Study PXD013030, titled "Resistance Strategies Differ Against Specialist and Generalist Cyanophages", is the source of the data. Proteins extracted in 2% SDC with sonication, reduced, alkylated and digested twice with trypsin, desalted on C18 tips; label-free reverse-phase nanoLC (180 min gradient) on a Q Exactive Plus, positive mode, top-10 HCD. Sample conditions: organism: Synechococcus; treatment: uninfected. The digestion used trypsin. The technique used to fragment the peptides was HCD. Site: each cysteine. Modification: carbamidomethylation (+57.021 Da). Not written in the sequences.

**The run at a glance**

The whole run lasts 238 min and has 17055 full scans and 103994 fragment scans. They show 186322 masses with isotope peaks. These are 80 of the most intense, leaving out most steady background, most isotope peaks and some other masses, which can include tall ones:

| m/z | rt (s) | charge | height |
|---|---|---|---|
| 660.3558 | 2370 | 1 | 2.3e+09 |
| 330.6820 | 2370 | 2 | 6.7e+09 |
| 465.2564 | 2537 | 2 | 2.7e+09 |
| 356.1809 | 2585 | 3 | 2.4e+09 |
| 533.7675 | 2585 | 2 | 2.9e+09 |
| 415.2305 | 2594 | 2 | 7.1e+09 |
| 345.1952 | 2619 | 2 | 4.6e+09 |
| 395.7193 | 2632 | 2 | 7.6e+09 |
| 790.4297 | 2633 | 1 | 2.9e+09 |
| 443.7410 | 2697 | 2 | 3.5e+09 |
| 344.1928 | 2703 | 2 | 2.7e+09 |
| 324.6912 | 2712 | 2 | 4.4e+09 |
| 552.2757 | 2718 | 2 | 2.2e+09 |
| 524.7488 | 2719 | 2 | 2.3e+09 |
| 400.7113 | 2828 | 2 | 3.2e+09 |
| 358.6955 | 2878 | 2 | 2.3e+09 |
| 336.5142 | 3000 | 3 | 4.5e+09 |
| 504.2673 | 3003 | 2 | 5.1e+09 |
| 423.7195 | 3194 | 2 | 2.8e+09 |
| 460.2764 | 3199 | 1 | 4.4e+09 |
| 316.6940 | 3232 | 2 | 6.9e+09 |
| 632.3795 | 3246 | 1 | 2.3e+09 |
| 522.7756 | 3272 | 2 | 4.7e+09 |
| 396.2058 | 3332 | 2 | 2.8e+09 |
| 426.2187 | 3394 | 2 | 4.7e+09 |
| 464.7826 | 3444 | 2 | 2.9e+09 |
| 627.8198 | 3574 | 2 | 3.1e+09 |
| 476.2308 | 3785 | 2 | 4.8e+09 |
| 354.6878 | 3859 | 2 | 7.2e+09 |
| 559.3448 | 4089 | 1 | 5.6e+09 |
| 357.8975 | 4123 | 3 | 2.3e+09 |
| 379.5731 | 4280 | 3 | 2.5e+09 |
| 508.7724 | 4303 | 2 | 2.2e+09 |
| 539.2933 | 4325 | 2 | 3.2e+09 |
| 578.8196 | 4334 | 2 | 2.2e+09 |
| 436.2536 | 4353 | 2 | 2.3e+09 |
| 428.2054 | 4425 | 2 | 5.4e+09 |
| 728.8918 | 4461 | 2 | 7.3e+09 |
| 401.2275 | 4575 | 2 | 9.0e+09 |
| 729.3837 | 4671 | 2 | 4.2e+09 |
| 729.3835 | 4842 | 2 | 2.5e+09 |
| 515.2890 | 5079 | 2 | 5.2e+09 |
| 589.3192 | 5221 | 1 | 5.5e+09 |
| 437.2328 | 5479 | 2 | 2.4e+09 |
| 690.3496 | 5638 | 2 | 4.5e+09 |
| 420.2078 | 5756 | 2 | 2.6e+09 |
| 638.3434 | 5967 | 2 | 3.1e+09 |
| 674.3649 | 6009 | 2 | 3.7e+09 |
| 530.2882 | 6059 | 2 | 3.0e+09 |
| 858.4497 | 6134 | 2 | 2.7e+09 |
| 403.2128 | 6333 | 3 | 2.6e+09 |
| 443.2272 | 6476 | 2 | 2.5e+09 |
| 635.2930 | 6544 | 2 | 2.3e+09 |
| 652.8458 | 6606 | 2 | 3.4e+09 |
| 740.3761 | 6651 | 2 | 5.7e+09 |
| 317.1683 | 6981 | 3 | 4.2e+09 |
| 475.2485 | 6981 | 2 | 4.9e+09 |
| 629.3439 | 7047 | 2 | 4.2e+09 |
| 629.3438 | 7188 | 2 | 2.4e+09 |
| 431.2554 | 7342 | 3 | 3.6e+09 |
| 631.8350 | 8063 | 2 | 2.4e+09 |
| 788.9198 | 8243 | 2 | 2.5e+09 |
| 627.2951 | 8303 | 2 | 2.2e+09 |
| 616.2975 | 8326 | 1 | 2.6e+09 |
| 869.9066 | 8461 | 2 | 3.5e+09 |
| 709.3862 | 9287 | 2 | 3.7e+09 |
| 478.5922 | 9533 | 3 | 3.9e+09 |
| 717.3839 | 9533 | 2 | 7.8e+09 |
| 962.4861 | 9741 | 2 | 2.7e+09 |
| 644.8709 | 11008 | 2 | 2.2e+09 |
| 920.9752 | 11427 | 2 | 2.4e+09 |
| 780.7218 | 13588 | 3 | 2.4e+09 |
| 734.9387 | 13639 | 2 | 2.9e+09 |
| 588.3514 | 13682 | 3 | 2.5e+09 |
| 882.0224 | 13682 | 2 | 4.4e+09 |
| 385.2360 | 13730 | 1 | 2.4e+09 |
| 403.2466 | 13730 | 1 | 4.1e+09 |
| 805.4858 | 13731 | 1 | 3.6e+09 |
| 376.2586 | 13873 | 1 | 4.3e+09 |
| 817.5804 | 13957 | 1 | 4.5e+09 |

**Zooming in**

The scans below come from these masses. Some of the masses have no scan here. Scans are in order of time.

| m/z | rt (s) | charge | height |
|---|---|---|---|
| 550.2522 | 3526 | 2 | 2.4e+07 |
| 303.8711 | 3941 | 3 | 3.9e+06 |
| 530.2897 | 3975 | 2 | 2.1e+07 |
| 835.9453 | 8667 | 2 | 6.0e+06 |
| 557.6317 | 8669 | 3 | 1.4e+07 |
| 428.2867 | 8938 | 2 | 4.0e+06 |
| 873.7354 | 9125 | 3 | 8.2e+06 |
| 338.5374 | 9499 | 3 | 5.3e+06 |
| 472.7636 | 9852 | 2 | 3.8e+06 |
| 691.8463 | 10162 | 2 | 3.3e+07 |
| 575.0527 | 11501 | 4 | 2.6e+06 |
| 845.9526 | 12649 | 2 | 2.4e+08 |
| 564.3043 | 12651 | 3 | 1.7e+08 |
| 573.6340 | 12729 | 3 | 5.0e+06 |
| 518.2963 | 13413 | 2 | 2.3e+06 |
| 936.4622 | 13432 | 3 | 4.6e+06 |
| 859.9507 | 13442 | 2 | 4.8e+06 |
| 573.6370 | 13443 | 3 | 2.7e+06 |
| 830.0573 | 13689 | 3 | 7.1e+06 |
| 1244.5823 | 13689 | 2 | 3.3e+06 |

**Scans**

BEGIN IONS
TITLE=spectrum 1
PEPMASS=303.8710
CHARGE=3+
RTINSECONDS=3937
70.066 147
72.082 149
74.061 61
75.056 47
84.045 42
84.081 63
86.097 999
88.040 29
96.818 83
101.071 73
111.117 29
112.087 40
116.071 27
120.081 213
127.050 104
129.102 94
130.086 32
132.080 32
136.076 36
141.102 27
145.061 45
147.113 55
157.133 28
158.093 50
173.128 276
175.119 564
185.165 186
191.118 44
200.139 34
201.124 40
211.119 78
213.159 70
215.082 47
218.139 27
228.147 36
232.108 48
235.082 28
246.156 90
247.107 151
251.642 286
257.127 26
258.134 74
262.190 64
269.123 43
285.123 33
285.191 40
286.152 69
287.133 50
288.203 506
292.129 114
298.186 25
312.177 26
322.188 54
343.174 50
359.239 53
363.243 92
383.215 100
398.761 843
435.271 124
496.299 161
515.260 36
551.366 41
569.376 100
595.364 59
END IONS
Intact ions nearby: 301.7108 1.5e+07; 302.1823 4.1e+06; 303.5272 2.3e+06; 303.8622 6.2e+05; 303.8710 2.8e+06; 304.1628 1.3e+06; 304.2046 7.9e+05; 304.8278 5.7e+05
Peak annotations: y1 +R = 175.12, y2 +A = 246.16, y3 +I = 359.24, y5 +PL = 569.38, y5^2+ = 285.19, y6^2+ +R = 363.24, y7^2+ +A = 398.76, b5 = 551.37, y1-NH3 = 158.09, y2-H2O = 228.15, a2 = 157.13, imm. P = 70.07, imm. L/I = 86.10, imm. R-NH3 = 112.09
Candidate sequences:
  LARPLIAR [0.99]

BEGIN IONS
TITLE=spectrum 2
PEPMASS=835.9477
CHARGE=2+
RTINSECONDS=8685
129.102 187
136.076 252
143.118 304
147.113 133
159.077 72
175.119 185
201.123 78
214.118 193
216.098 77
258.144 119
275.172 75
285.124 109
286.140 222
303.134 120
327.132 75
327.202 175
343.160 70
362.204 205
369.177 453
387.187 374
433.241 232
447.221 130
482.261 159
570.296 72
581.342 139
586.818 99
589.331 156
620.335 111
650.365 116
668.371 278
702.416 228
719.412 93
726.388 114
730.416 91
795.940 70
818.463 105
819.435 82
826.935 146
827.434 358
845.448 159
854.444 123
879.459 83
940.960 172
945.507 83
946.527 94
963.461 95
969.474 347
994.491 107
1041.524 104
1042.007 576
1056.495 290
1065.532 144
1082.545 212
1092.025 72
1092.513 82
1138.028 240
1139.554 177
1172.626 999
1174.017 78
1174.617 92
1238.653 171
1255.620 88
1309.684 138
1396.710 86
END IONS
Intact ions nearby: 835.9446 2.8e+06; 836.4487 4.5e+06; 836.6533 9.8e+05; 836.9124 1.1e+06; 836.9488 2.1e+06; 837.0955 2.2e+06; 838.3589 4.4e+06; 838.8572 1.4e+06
Peak annotations: y1 +K = 147.11, y2 +Q = 275.17, y3 +S = 362.20, y4 +A = 433.24, y6 +GV = 589.33, y7 +I = 702.42, y9 +QD = 945.51, b6 = 726.39, b7 +Q = 854.44, b8 +D = 969.47, b10^2+ +IG = 570.30, b11 +V = 1238.65, b12 +A = 1309.68, b13 +S = 1396.71, y1-H2O = 129.10, y2-NH3 = 258.14, b9-NH3 = 1065.53, prec-H2O^2+ = 826.94, prec-NH3^2+ = 827.43, internal-DIG = 286.14, internal-DNL = 343.16
Candidate sequences:
  NRDNLLQDIGVASQK [0.99]

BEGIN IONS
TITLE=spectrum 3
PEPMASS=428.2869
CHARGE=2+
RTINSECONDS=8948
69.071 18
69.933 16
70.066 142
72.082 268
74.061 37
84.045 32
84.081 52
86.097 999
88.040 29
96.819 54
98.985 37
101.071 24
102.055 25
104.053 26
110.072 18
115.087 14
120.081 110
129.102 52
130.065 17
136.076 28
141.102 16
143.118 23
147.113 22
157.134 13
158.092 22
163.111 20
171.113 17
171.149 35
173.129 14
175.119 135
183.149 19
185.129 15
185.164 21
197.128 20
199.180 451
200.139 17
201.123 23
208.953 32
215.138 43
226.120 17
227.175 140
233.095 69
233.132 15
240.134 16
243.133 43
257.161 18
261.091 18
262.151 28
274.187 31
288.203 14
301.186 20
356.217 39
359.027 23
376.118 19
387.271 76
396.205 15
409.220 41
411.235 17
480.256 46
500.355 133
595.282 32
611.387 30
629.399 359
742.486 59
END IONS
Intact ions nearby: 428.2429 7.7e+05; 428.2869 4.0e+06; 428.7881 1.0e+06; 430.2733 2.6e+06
Peak annotations: y1 +R = 175.12, y2 +V = 274.19, y3 +I = 387.27, y4 +L = 500.36, y5 +E = 629.40, y6 +L = 742.49, b2 +LL = 227.18, b3 +E = 356.22, y1-NH3 = 158.09, y2-NH3 = 257.16, y5-H2O = 611.39, a2 = 199.18, internal-LE-CO = 215.14, internal-LE = 243.13, imm. V = 72.08, imm. E-H2O = 84.05, imm. L/I = 86.10, imm. E = 102.06
Candidate sequences:
  LLELIVR [0.99]

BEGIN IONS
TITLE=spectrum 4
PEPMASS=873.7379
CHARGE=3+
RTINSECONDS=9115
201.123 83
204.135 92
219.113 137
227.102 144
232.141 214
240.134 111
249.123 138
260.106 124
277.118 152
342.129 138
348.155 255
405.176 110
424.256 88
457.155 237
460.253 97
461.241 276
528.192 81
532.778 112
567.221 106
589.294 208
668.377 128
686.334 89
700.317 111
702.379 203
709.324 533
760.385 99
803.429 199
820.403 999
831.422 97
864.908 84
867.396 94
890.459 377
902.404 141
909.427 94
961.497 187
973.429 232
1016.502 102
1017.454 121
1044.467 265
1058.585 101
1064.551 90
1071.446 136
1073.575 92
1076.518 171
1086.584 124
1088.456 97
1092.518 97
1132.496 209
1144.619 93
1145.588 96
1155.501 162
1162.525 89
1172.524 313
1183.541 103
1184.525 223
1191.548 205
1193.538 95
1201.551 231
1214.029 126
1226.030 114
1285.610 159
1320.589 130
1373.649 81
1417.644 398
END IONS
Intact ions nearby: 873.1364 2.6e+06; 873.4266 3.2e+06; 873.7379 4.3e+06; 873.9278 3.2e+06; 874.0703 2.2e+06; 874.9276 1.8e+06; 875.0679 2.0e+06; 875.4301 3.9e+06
Peak annotations: y2 +GR = 232.14, y4 +LD = 460.25, y5 +E = 589.29, y6 +L = 702.38, y7 +T = 803.43, y8 +S = 890.46, y9 +A = 961.50, y10 +D = 1076.52, y11 +D = 1191.55, y12 +E = 1320.59, y13 +P = 1417.64, y13^2+ = 709.32, b9 = 1088.46, b10 +L = 1201.55, y13-H2O^2+ = 700.32, b9-NH3 = 1071.45, b10-H2O = 1183.54, b10-NH3 = 1184.53, b22-NH3^2+ = 1214.03, prec-H2O^3+ = 867.40, internal-PED = 342.13, internal-PEDD = 457.16, internal-PEDDA = 528.19
Candidate sequences:
  QCNLDKDVDLPEDDASTLELDGR as its M+1 isotope [0.99]

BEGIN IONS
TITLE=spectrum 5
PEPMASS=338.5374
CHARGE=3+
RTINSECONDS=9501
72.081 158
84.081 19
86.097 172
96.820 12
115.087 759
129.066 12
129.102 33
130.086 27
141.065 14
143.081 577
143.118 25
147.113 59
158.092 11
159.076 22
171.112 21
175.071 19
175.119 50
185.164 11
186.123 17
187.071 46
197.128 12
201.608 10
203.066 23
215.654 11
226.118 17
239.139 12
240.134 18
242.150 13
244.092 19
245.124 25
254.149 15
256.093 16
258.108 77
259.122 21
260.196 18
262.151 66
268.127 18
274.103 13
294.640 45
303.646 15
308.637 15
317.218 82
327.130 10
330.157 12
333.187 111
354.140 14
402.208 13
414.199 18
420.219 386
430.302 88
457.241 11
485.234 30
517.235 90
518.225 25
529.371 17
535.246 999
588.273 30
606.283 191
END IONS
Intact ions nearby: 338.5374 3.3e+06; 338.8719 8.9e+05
Peak annotations: y1 +K = 147.11, y2 +L = 260.20, y3 +G = 317.22, y4 +L = 430.30, y4^2+ = 215.65, y5 +V = 529.37, b2 +AG = 129.07, b3 +D = 244.09, b5 +LG = 414.20, b6 +A = 485.23, y1-H2O = 129.10, y1-NH3 = 130.09, a6 = 457.24, imm. V = 72.08, imm. K-NH3 = 84.08, imm. L/I = 86.10
Candidate sequences:
  AGDLGAVLGLK [0.99]

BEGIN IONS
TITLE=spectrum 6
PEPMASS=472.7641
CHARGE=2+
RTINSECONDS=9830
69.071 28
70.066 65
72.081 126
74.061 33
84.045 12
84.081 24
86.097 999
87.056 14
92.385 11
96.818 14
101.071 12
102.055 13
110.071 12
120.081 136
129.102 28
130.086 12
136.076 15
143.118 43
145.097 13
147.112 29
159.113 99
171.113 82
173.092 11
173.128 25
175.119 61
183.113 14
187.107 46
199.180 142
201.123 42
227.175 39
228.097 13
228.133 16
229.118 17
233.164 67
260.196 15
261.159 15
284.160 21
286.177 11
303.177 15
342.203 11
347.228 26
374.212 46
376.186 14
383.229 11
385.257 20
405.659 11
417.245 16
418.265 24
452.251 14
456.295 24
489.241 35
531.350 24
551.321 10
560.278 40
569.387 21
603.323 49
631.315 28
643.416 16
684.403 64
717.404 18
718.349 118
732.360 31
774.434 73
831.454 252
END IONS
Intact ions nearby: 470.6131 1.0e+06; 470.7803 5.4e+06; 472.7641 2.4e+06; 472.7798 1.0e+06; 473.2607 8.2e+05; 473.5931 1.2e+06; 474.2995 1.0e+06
Peak annotations: y1 +R = 175.12, y3 +LE = 417.25, y4 +W = 603.32, y5 +D = 718.35, b2 +LL = 227.18, b3 +D = 342.20, a2 = 199.18, internal-LD-CO = 201.12, internal-LD = 229.12, imm. E-H2O = 84.05, imm. L/I = 86.10, imm. E = 102.06
Candidate sequences:
  LLDWLER [0.80]
  something else [0.20]
Likely interfering peptide: SVVTTVVTAADAAGR/3 at m/z 473.26, with b2 = 187.11, b3 = 286.18, y3 = 303.18, y4 = 374.21, y5 = 489.24, y6 = 560.28, y7 = 631.32, y8 = 732.36

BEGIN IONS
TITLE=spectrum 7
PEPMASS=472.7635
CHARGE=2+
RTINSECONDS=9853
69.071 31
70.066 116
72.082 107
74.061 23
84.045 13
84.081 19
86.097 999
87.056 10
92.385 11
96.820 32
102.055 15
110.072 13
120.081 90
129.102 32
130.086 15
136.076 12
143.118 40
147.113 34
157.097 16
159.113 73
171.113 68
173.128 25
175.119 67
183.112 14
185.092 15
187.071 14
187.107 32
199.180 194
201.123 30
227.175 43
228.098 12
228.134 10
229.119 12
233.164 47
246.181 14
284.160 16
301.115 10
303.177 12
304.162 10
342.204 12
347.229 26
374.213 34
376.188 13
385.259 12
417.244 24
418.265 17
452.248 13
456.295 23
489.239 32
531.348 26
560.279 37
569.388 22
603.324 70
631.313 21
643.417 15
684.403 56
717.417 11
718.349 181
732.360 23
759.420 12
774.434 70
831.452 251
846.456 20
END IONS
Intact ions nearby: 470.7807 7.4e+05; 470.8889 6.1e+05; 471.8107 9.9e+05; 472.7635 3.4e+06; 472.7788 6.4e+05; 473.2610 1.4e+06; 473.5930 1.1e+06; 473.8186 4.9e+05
Peak annotations: y1 +R = 175.12, y2 +E = 304.16, y3 +L = 417.24, y4 +W = 603.32, y5 +D = 718.35, b2 +LL = 227.18, b3 +D = 342.20, a2 = 199.18, internal-LD-CO = 201.12, internal-LD = 229.12, imm. E-H2O = 84.05, imm. L/I = 86.10, imm. E = 102.06
Candidate sequences:
  LLDWLER [0.99]
Likely interfering peptide: SVVTTVVTAADAAGR/3 at m/z 473.26, with b2 = 187.11, y3 = 303.18, y4 = 374.21, y5 = 489.24, y6 = 560.28, y7 = 631.31, y8 = 732.36

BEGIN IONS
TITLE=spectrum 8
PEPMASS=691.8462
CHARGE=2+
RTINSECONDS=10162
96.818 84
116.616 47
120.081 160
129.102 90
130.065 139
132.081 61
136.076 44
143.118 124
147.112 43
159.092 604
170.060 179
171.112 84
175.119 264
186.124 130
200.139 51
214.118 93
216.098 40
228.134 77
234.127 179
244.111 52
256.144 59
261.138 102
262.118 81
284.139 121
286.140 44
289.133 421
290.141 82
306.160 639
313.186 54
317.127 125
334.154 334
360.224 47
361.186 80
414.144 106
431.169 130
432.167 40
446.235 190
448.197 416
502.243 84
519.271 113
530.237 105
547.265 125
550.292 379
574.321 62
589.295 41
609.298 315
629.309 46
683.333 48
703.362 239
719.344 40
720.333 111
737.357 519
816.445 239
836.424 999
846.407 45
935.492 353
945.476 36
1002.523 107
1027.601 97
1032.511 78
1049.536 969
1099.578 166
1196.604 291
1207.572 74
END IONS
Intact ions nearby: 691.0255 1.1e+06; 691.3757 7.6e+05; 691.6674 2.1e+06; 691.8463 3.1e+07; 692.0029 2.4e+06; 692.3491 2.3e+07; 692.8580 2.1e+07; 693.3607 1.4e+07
Peak annotations: y1 +R = 175.12, y4 +GVD = 446.24, y5 +Y = 609.30, y6 +Q = 737.36, y7 +V = 836.42, y8 +V = 935.49, y9 +N = 1049.54, y10 +F = 1196.60, b2 +WF = 334.15, b3 +N = 448.20, b4 +V = 547.27, y6-H2O = 719.34, y6-NH3 = 720.33, y9-NH3 = 1032.51, b3-NH3 = 431.17, b4-NH3 = 530.24, b5-NH3 = 629.31, a2 = 306.16, a4 = 519.27, prec-NH3^2+ = 683.33, internal-NV-CO = 186.12, internal-VQ-CO = 200.14, internal-NV = 214.12, internal-VQ = 228.13, internal-FN = 262.12, internal-NVV = 313.19, internal-FNV = 361.19, imm. F = 120.08, imm. Y = 136.08, imm. W = 159.09
Candidate sequences:
  WFNVVQYGVDR [0.99]

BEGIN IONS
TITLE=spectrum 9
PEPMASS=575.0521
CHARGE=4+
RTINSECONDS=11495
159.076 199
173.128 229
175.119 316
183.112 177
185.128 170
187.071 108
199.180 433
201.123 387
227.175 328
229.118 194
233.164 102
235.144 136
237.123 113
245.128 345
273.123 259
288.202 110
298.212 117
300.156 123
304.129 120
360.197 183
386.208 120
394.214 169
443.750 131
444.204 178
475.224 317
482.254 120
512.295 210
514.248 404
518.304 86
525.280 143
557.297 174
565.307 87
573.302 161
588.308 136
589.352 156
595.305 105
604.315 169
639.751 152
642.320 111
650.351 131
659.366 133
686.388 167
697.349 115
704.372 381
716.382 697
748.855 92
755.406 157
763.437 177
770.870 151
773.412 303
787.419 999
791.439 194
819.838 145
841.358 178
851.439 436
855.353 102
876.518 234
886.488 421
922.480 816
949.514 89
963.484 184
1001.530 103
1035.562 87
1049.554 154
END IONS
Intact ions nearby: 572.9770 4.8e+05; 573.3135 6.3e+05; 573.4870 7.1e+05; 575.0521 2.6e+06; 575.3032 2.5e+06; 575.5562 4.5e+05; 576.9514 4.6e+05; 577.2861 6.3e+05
Peak annotations: y1 +R = 175.12, y2 +L = 288.20, y4 +SH = 512.30, y5 +F = 659.37, y6 +G = 716.38, y7 +A = 787.42, y7^2+ = 394.21, y8 +V = 886.49, y8^2+ = 443.75, y9 +Y = 1049.55, y9^2+ = 525.28, y11^2+ +GT = 604.32, y13^2+ +DA = 697.35, b2 +EV = 229.12, b7 = 791.44, y11-H2O^2+ = 595.31, b5-H2O = 573.30, b6-H2O = 686.39, b7-H2O = 773.41, b9-H2O = 1001.53, b11-H2O^2+ = 565.31, a2 = 201.12, a7 = 763.44, internal-IDA = 300.16
Candidate sequences:
  EVYKALSIDAGTYVAGFSHLR [0.99]
Likely interfering peptide: LLAFDAVMLR/2 at m/z 574.83, with b2 = 227.18, b3 = 298.21, y5 = 589.35, y6 = 704.37, y7 = 851.44, y8 = 922.48, y9 = 1035.56

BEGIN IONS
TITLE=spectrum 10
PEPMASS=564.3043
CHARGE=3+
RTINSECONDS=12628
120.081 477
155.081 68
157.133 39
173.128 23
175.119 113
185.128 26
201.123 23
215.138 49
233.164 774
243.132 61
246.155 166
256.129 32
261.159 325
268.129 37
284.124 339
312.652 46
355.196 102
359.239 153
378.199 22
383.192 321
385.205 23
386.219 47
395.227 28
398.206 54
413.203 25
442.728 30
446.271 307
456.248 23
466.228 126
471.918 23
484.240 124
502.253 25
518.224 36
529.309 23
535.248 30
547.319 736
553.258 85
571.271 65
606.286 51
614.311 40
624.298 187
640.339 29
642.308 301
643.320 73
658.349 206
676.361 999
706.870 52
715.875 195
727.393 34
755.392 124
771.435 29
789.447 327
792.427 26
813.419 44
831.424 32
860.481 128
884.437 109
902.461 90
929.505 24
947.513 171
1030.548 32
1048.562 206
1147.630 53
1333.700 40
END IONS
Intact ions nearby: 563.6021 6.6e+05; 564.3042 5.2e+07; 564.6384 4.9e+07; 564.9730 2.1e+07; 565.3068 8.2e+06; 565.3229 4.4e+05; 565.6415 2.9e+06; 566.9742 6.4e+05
Peak annotations: y1 +R = 175.12, y2 +A = 246.16, y3 +L = 359.24, y4 +S = 446.27, y5 +T = 547.32, y6 +E = 676.36, y7 +I = 789.45, y7^2+ = 395.23, y8 +A = 860.48, y9 +S = 947.51, y10 +T = 1048.56, y11 +V = 1147.63, y13 +GE = 1333.70, y14^2+ +P = 715.88, b2 +FL = 261.16, b8 = 831.42, b9 +A = 902.46, y5-H2O = 529.31, y6-H2O = 658.35, y7-H2O = 771.44, y7-H2O^2+ = 386.22, y9-H2O = 929.51, y10-H2O = 1030.55, y14-H2O^2+ = 706.87, b8-H2O = 813.42, a2 = 233.16, internal-PG = 155.08, internal-AI-CO = 157.13, internal-VT-CO = 173.13, internal-AI = 185.13, internal-VT = 201.12, internal-IE-CO = 215.14, internal-IE = 243.13, internal-PGE = 284.12, internal-PGEV = 383.19, internal-PGEVT = 484.24, internal-PGEVTS = 571.27, imm. F = 120.08
Candidate sequences:
  FLPGEVTSAIETSLAR [0.99]

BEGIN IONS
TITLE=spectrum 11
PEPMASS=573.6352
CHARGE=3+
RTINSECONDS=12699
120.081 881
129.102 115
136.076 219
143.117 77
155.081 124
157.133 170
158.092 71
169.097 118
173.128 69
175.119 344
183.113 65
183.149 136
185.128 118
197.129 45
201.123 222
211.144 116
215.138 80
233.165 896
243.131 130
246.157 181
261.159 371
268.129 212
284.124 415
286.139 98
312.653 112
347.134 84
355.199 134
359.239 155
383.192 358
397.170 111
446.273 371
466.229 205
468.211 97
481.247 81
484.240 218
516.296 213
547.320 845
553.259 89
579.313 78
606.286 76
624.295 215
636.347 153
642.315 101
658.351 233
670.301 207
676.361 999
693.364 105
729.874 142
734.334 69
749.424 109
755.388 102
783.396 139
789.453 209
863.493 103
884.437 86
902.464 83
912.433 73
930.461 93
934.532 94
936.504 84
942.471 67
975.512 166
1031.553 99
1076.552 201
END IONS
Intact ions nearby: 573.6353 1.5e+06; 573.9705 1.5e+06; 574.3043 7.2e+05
Compared with scan 10, this peptide measures about 27.99 Da heavier. The peaks in common include scan 10's b2, y1, y2, y3, y4, y5, y6 and y7. Shifted by that mass, divided by the ion's charge: that scan's b9 to 930.46, y9 to 975.51, y10 to 1076.55, y14^2+ to 729.87.
Peak annotations: y1 +R = 175.12, y2 +A = 246.16, y3 +L = 359.24, y4 +S = 446.27, y5 +T = 547.32, y6 +E = 676.36, y7 +I = 789.45, y9 +S(+27.99)A = 975.51, y10 +T = 1076.55, y14^2+ = 729.87, b2 +FL = 261.16, b9 = 930.46, y1-NH3 = 158.09, y6-H2O = 658.35, y11-H2O^2+ = 579.31, b9-H2O = 912.43, a2 = 233.17, a9 = 902.46, internal-PG = 155.08, internal-AI-CO = 157.13, internal-VT-CO = 173.13, internal-VT-H2O = 183.11, internal-LP-CO = 183.15, internal-AI = 185.13, internal-VT = 201.12, internal-LP = 211.14, internal-GEV-H2O = 268.13, internal-PGE = 284.12, internal-GEV = 286.14, internal-PGEV = 383.19, internal-PGEVT = 484.24, imm. F = 120.08
Candidate sequences:
  FLPGEVTS(+27.99)AIETSLAR [0.85]
  something else [0.15]

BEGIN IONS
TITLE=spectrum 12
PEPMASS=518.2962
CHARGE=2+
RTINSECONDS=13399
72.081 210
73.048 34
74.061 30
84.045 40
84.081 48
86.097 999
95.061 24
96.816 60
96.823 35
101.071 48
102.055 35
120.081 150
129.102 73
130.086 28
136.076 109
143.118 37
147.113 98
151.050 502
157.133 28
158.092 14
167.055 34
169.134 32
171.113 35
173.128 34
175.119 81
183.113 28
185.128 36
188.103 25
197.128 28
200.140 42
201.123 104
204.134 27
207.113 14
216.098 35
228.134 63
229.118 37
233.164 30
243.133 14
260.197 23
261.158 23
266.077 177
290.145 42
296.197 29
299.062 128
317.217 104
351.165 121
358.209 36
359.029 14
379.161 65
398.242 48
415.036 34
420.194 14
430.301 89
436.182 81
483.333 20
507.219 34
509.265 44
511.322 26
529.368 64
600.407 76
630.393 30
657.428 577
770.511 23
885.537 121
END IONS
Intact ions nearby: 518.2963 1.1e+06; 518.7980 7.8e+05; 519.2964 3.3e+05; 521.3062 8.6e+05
Peak annotations: no assignments
Candidate sequences: unknown

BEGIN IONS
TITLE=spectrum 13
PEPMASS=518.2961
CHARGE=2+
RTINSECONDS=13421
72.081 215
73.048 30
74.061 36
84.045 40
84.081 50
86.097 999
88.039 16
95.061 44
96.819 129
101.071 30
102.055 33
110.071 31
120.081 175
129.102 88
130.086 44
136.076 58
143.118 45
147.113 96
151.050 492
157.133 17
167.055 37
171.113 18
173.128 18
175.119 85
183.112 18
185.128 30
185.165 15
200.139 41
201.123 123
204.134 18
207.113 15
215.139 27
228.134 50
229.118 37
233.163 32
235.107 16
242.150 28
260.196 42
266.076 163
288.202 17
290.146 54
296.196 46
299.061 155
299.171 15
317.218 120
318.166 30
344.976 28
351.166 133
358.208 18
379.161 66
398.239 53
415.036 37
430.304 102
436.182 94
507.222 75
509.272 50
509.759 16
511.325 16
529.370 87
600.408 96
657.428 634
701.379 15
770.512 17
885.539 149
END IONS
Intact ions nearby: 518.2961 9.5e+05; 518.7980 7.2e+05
Peak annotations: no assignments
Candidate sequences: no peptide assigned

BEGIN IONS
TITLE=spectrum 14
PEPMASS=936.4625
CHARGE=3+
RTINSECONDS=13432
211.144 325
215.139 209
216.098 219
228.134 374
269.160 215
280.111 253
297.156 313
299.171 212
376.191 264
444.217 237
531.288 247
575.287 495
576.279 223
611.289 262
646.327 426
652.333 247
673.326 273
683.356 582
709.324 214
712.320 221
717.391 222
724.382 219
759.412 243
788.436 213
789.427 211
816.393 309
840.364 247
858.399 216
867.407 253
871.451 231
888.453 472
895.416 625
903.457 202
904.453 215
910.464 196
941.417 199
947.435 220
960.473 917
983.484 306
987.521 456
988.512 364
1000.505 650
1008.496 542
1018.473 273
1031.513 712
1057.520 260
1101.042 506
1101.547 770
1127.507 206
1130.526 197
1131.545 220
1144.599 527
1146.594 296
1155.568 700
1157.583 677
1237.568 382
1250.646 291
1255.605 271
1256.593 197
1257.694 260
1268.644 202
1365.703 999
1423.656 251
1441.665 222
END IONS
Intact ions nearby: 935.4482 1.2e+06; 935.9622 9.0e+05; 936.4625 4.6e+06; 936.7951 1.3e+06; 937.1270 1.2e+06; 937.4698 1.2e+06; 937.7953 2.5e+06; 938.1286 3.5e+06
Peak annotations: y6 = 652.33, y8 +NE = 895.42, y9 +I = 1008.50, y10 +F = 1155.57, y11 +L = 1268.64, y12 +P = 1365.70, y12^2+ = 683.36, b3 +GGT = 216.10, b14 = 1441.67, y11-H2O = 1250.65, b4-H2O = 297.16, b13-H2O = 1237.57, b14-H2O = 1423.66
Candidate sequences:
  GGTVPLQADEGETWPLFINEAAYAEK as its M+1 isotope [0.90]

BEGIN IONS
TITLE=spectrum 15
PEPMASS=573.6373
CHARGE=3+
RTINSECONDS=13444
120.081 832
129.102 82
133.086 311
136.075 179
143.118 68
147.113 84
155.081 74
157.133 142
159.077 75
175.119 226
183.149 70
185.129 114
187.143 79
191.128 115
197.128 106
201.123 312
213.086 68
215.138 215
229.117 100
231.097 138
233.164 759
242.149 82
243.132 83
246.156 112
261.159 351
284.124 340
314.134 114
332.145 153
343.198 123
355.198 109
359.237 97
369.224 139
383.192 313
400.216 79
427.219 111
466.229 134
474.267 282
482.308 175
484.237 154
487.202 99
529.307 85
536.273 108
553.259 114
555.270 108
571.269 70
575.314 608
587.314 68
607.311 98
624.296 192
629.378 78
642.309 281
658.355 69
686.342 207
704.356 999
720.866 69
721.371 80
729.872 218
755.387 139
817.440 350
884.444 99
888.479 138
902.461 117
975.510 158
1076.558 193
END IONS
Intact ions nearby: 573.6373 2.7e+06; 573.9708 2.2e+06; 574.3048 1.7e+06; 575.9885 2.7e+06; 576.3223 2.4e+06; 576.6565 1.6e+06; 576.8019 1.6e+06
Same precursor as scan 11, but 12 min later. A modification may sit on another residue here, which would move the fragments between the two sites. The peaks in common include scan 11's b2, y1, y2, y3, y9, y10 and y14^2+.
Peak annotations: y1 +R = 175.12, y2 +A = 246.16, y3 +L = 359.24, y4 +S(+27.99) = 474.27, y5 +T = 575.31, y6 +E = 704.36, y7 +I = 817.44, y8 +A = 888.48, y9 +S = 975.51, y10 +T = 1076.56, y14^2+ = 729.87, b2 +FL = 261.16, b9 = 902.46, y6-H2O = 686.34, y7-H2O^2+ = 400.22, y14-H2O^2+ = 720.87, b9-H2O = 884.44, a2 = 233.16, internal-PG = 155.08, internal-AI-CO = 157.13, internal-SA = 159.08, internal-AI = 185.13, internal-VT = 201.12, internal-ET-H2O = 213.09, internal-IE-CO = 215.14, internal-EV = 229.12, internal-ET = 231.10, internal-IE = 243.13, internal-PGE = 284.12, internal-PGEV = 383.19, internal-PGEVT = 484.24, internal-PGEVTS = 571.27, imm. F = 120.08, y14-H2O^2+ isotope = 721.37
Candidate sequences:
  FLPGEVTSAIETS(+27.99)LAR [0.90]

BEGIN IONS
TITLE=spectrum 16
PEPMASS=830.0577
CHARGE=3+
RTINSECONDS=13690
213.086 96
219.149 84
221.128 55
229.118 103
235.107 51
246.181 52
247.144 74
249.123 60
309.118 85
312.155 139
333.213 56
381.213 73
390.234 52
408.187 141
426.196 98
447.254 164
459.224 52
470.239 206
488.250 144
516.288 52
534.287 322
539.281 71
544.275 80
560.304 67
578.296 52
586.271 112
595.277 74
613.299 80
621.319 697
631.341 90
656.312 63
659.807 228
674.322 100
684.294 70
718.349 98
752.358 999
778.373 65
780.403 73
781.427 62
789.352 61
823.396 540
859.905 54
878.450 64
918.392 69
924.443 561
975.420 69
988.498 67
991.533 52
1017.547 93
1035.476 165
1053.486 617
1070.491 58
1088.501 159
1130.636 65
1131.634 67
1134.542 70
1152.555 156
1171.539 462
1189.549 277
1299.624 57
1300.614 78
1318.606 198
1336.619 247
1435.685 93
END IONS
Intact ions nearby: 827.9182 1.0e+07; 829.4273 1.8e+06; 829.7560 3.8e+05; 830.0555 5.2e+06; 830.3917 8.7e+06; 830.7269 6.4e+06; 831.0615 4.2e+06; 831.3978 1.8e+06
Peak annotations: y2 +VK = 246.18, y3 +S = 333.21, y4 +G = 390.23, y5 +G = 447.25, y6 +S = 534.29, y7 +S = 621.32, y8 +M = 752.36, y9 +A = 823.40, y10 +T = 924.44, y11 +E = 1053.49, y12 +V = 1152.56, y13 +F = 1299.62, b5 = 488.25, b6 +W = 674.32, b7 +D = 789.35, b8 +E = 918.39, b9 +G = 975.42, b10 +L = 1088.50, b11 +T = 1189.55, b12 +F = 1336.62, b13 +V = 1435.69, y11-H2O = 1035.48, y12-H2O = 1134.54, b5-H2O = 470.24, b6-H2O = 656.31, b10-H2O = 1070.49, b11-H2O = 1171.54, b12-H2O = 1318.61, internal-FV-CO = 219.15, internal-TF-CO = 221.13, internal-VE = 229.12, internal-FV = 247.14, internal-TF = 249.12
Candidate sequences:
  FGPSVWDEGLTFVETAMSSGGSVK [0.99]

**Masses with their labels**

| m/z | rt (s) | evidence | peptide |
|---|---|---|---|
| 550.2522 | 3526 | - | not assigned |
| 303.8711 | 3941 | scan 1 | LARPLIAR |
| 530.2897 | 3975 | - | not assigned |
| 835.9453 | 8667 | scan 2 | NRDNLLQDIGVASQK |
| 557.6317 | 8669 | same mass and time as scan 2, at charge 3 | NRDNLLQDIGVASQK |
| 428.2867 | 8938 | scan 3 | LLELIVR |
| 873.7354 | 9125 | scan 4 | QCNLDKDVDLPEDDASTLELDGR as its M+1 isotope |
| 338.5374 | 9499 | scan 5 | AGDLGAVLGLK |
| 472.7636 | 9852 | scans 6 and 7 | LLDWLER |
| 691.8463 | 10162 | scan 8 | WFNVVQYGVDR |
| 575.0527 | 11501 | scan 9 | EVYKALSIDAGTYVAGFSHLR |
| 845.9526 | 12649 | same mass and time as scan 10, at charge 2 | FLPGEVTSAIETSLAR |
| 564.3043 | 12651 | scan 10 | FLPGEVTSAIETSLAR |
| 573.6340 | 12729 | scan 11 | FLPGEVTS(+27.99)AIETSLAR |
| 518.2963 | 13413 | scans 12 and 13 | not assigned |
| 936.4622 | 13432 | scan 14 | GGTVPLQADEGETWPLFINEAAYAEK as its M+1 isotope |
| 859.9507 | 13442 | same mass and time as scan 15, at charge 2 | FLPGEVTSAIETS(+27.99)LAR |
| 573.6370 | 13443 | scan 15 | FLPGEVTSAIETS(+27.99)LAR |
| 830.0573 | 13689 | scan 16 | FGPSVWDEGLTFVETAMSSGGSVK |
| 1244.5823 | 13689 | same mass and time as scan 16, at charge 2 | FGPSVWDEGLTFVETAMSSGGSVK |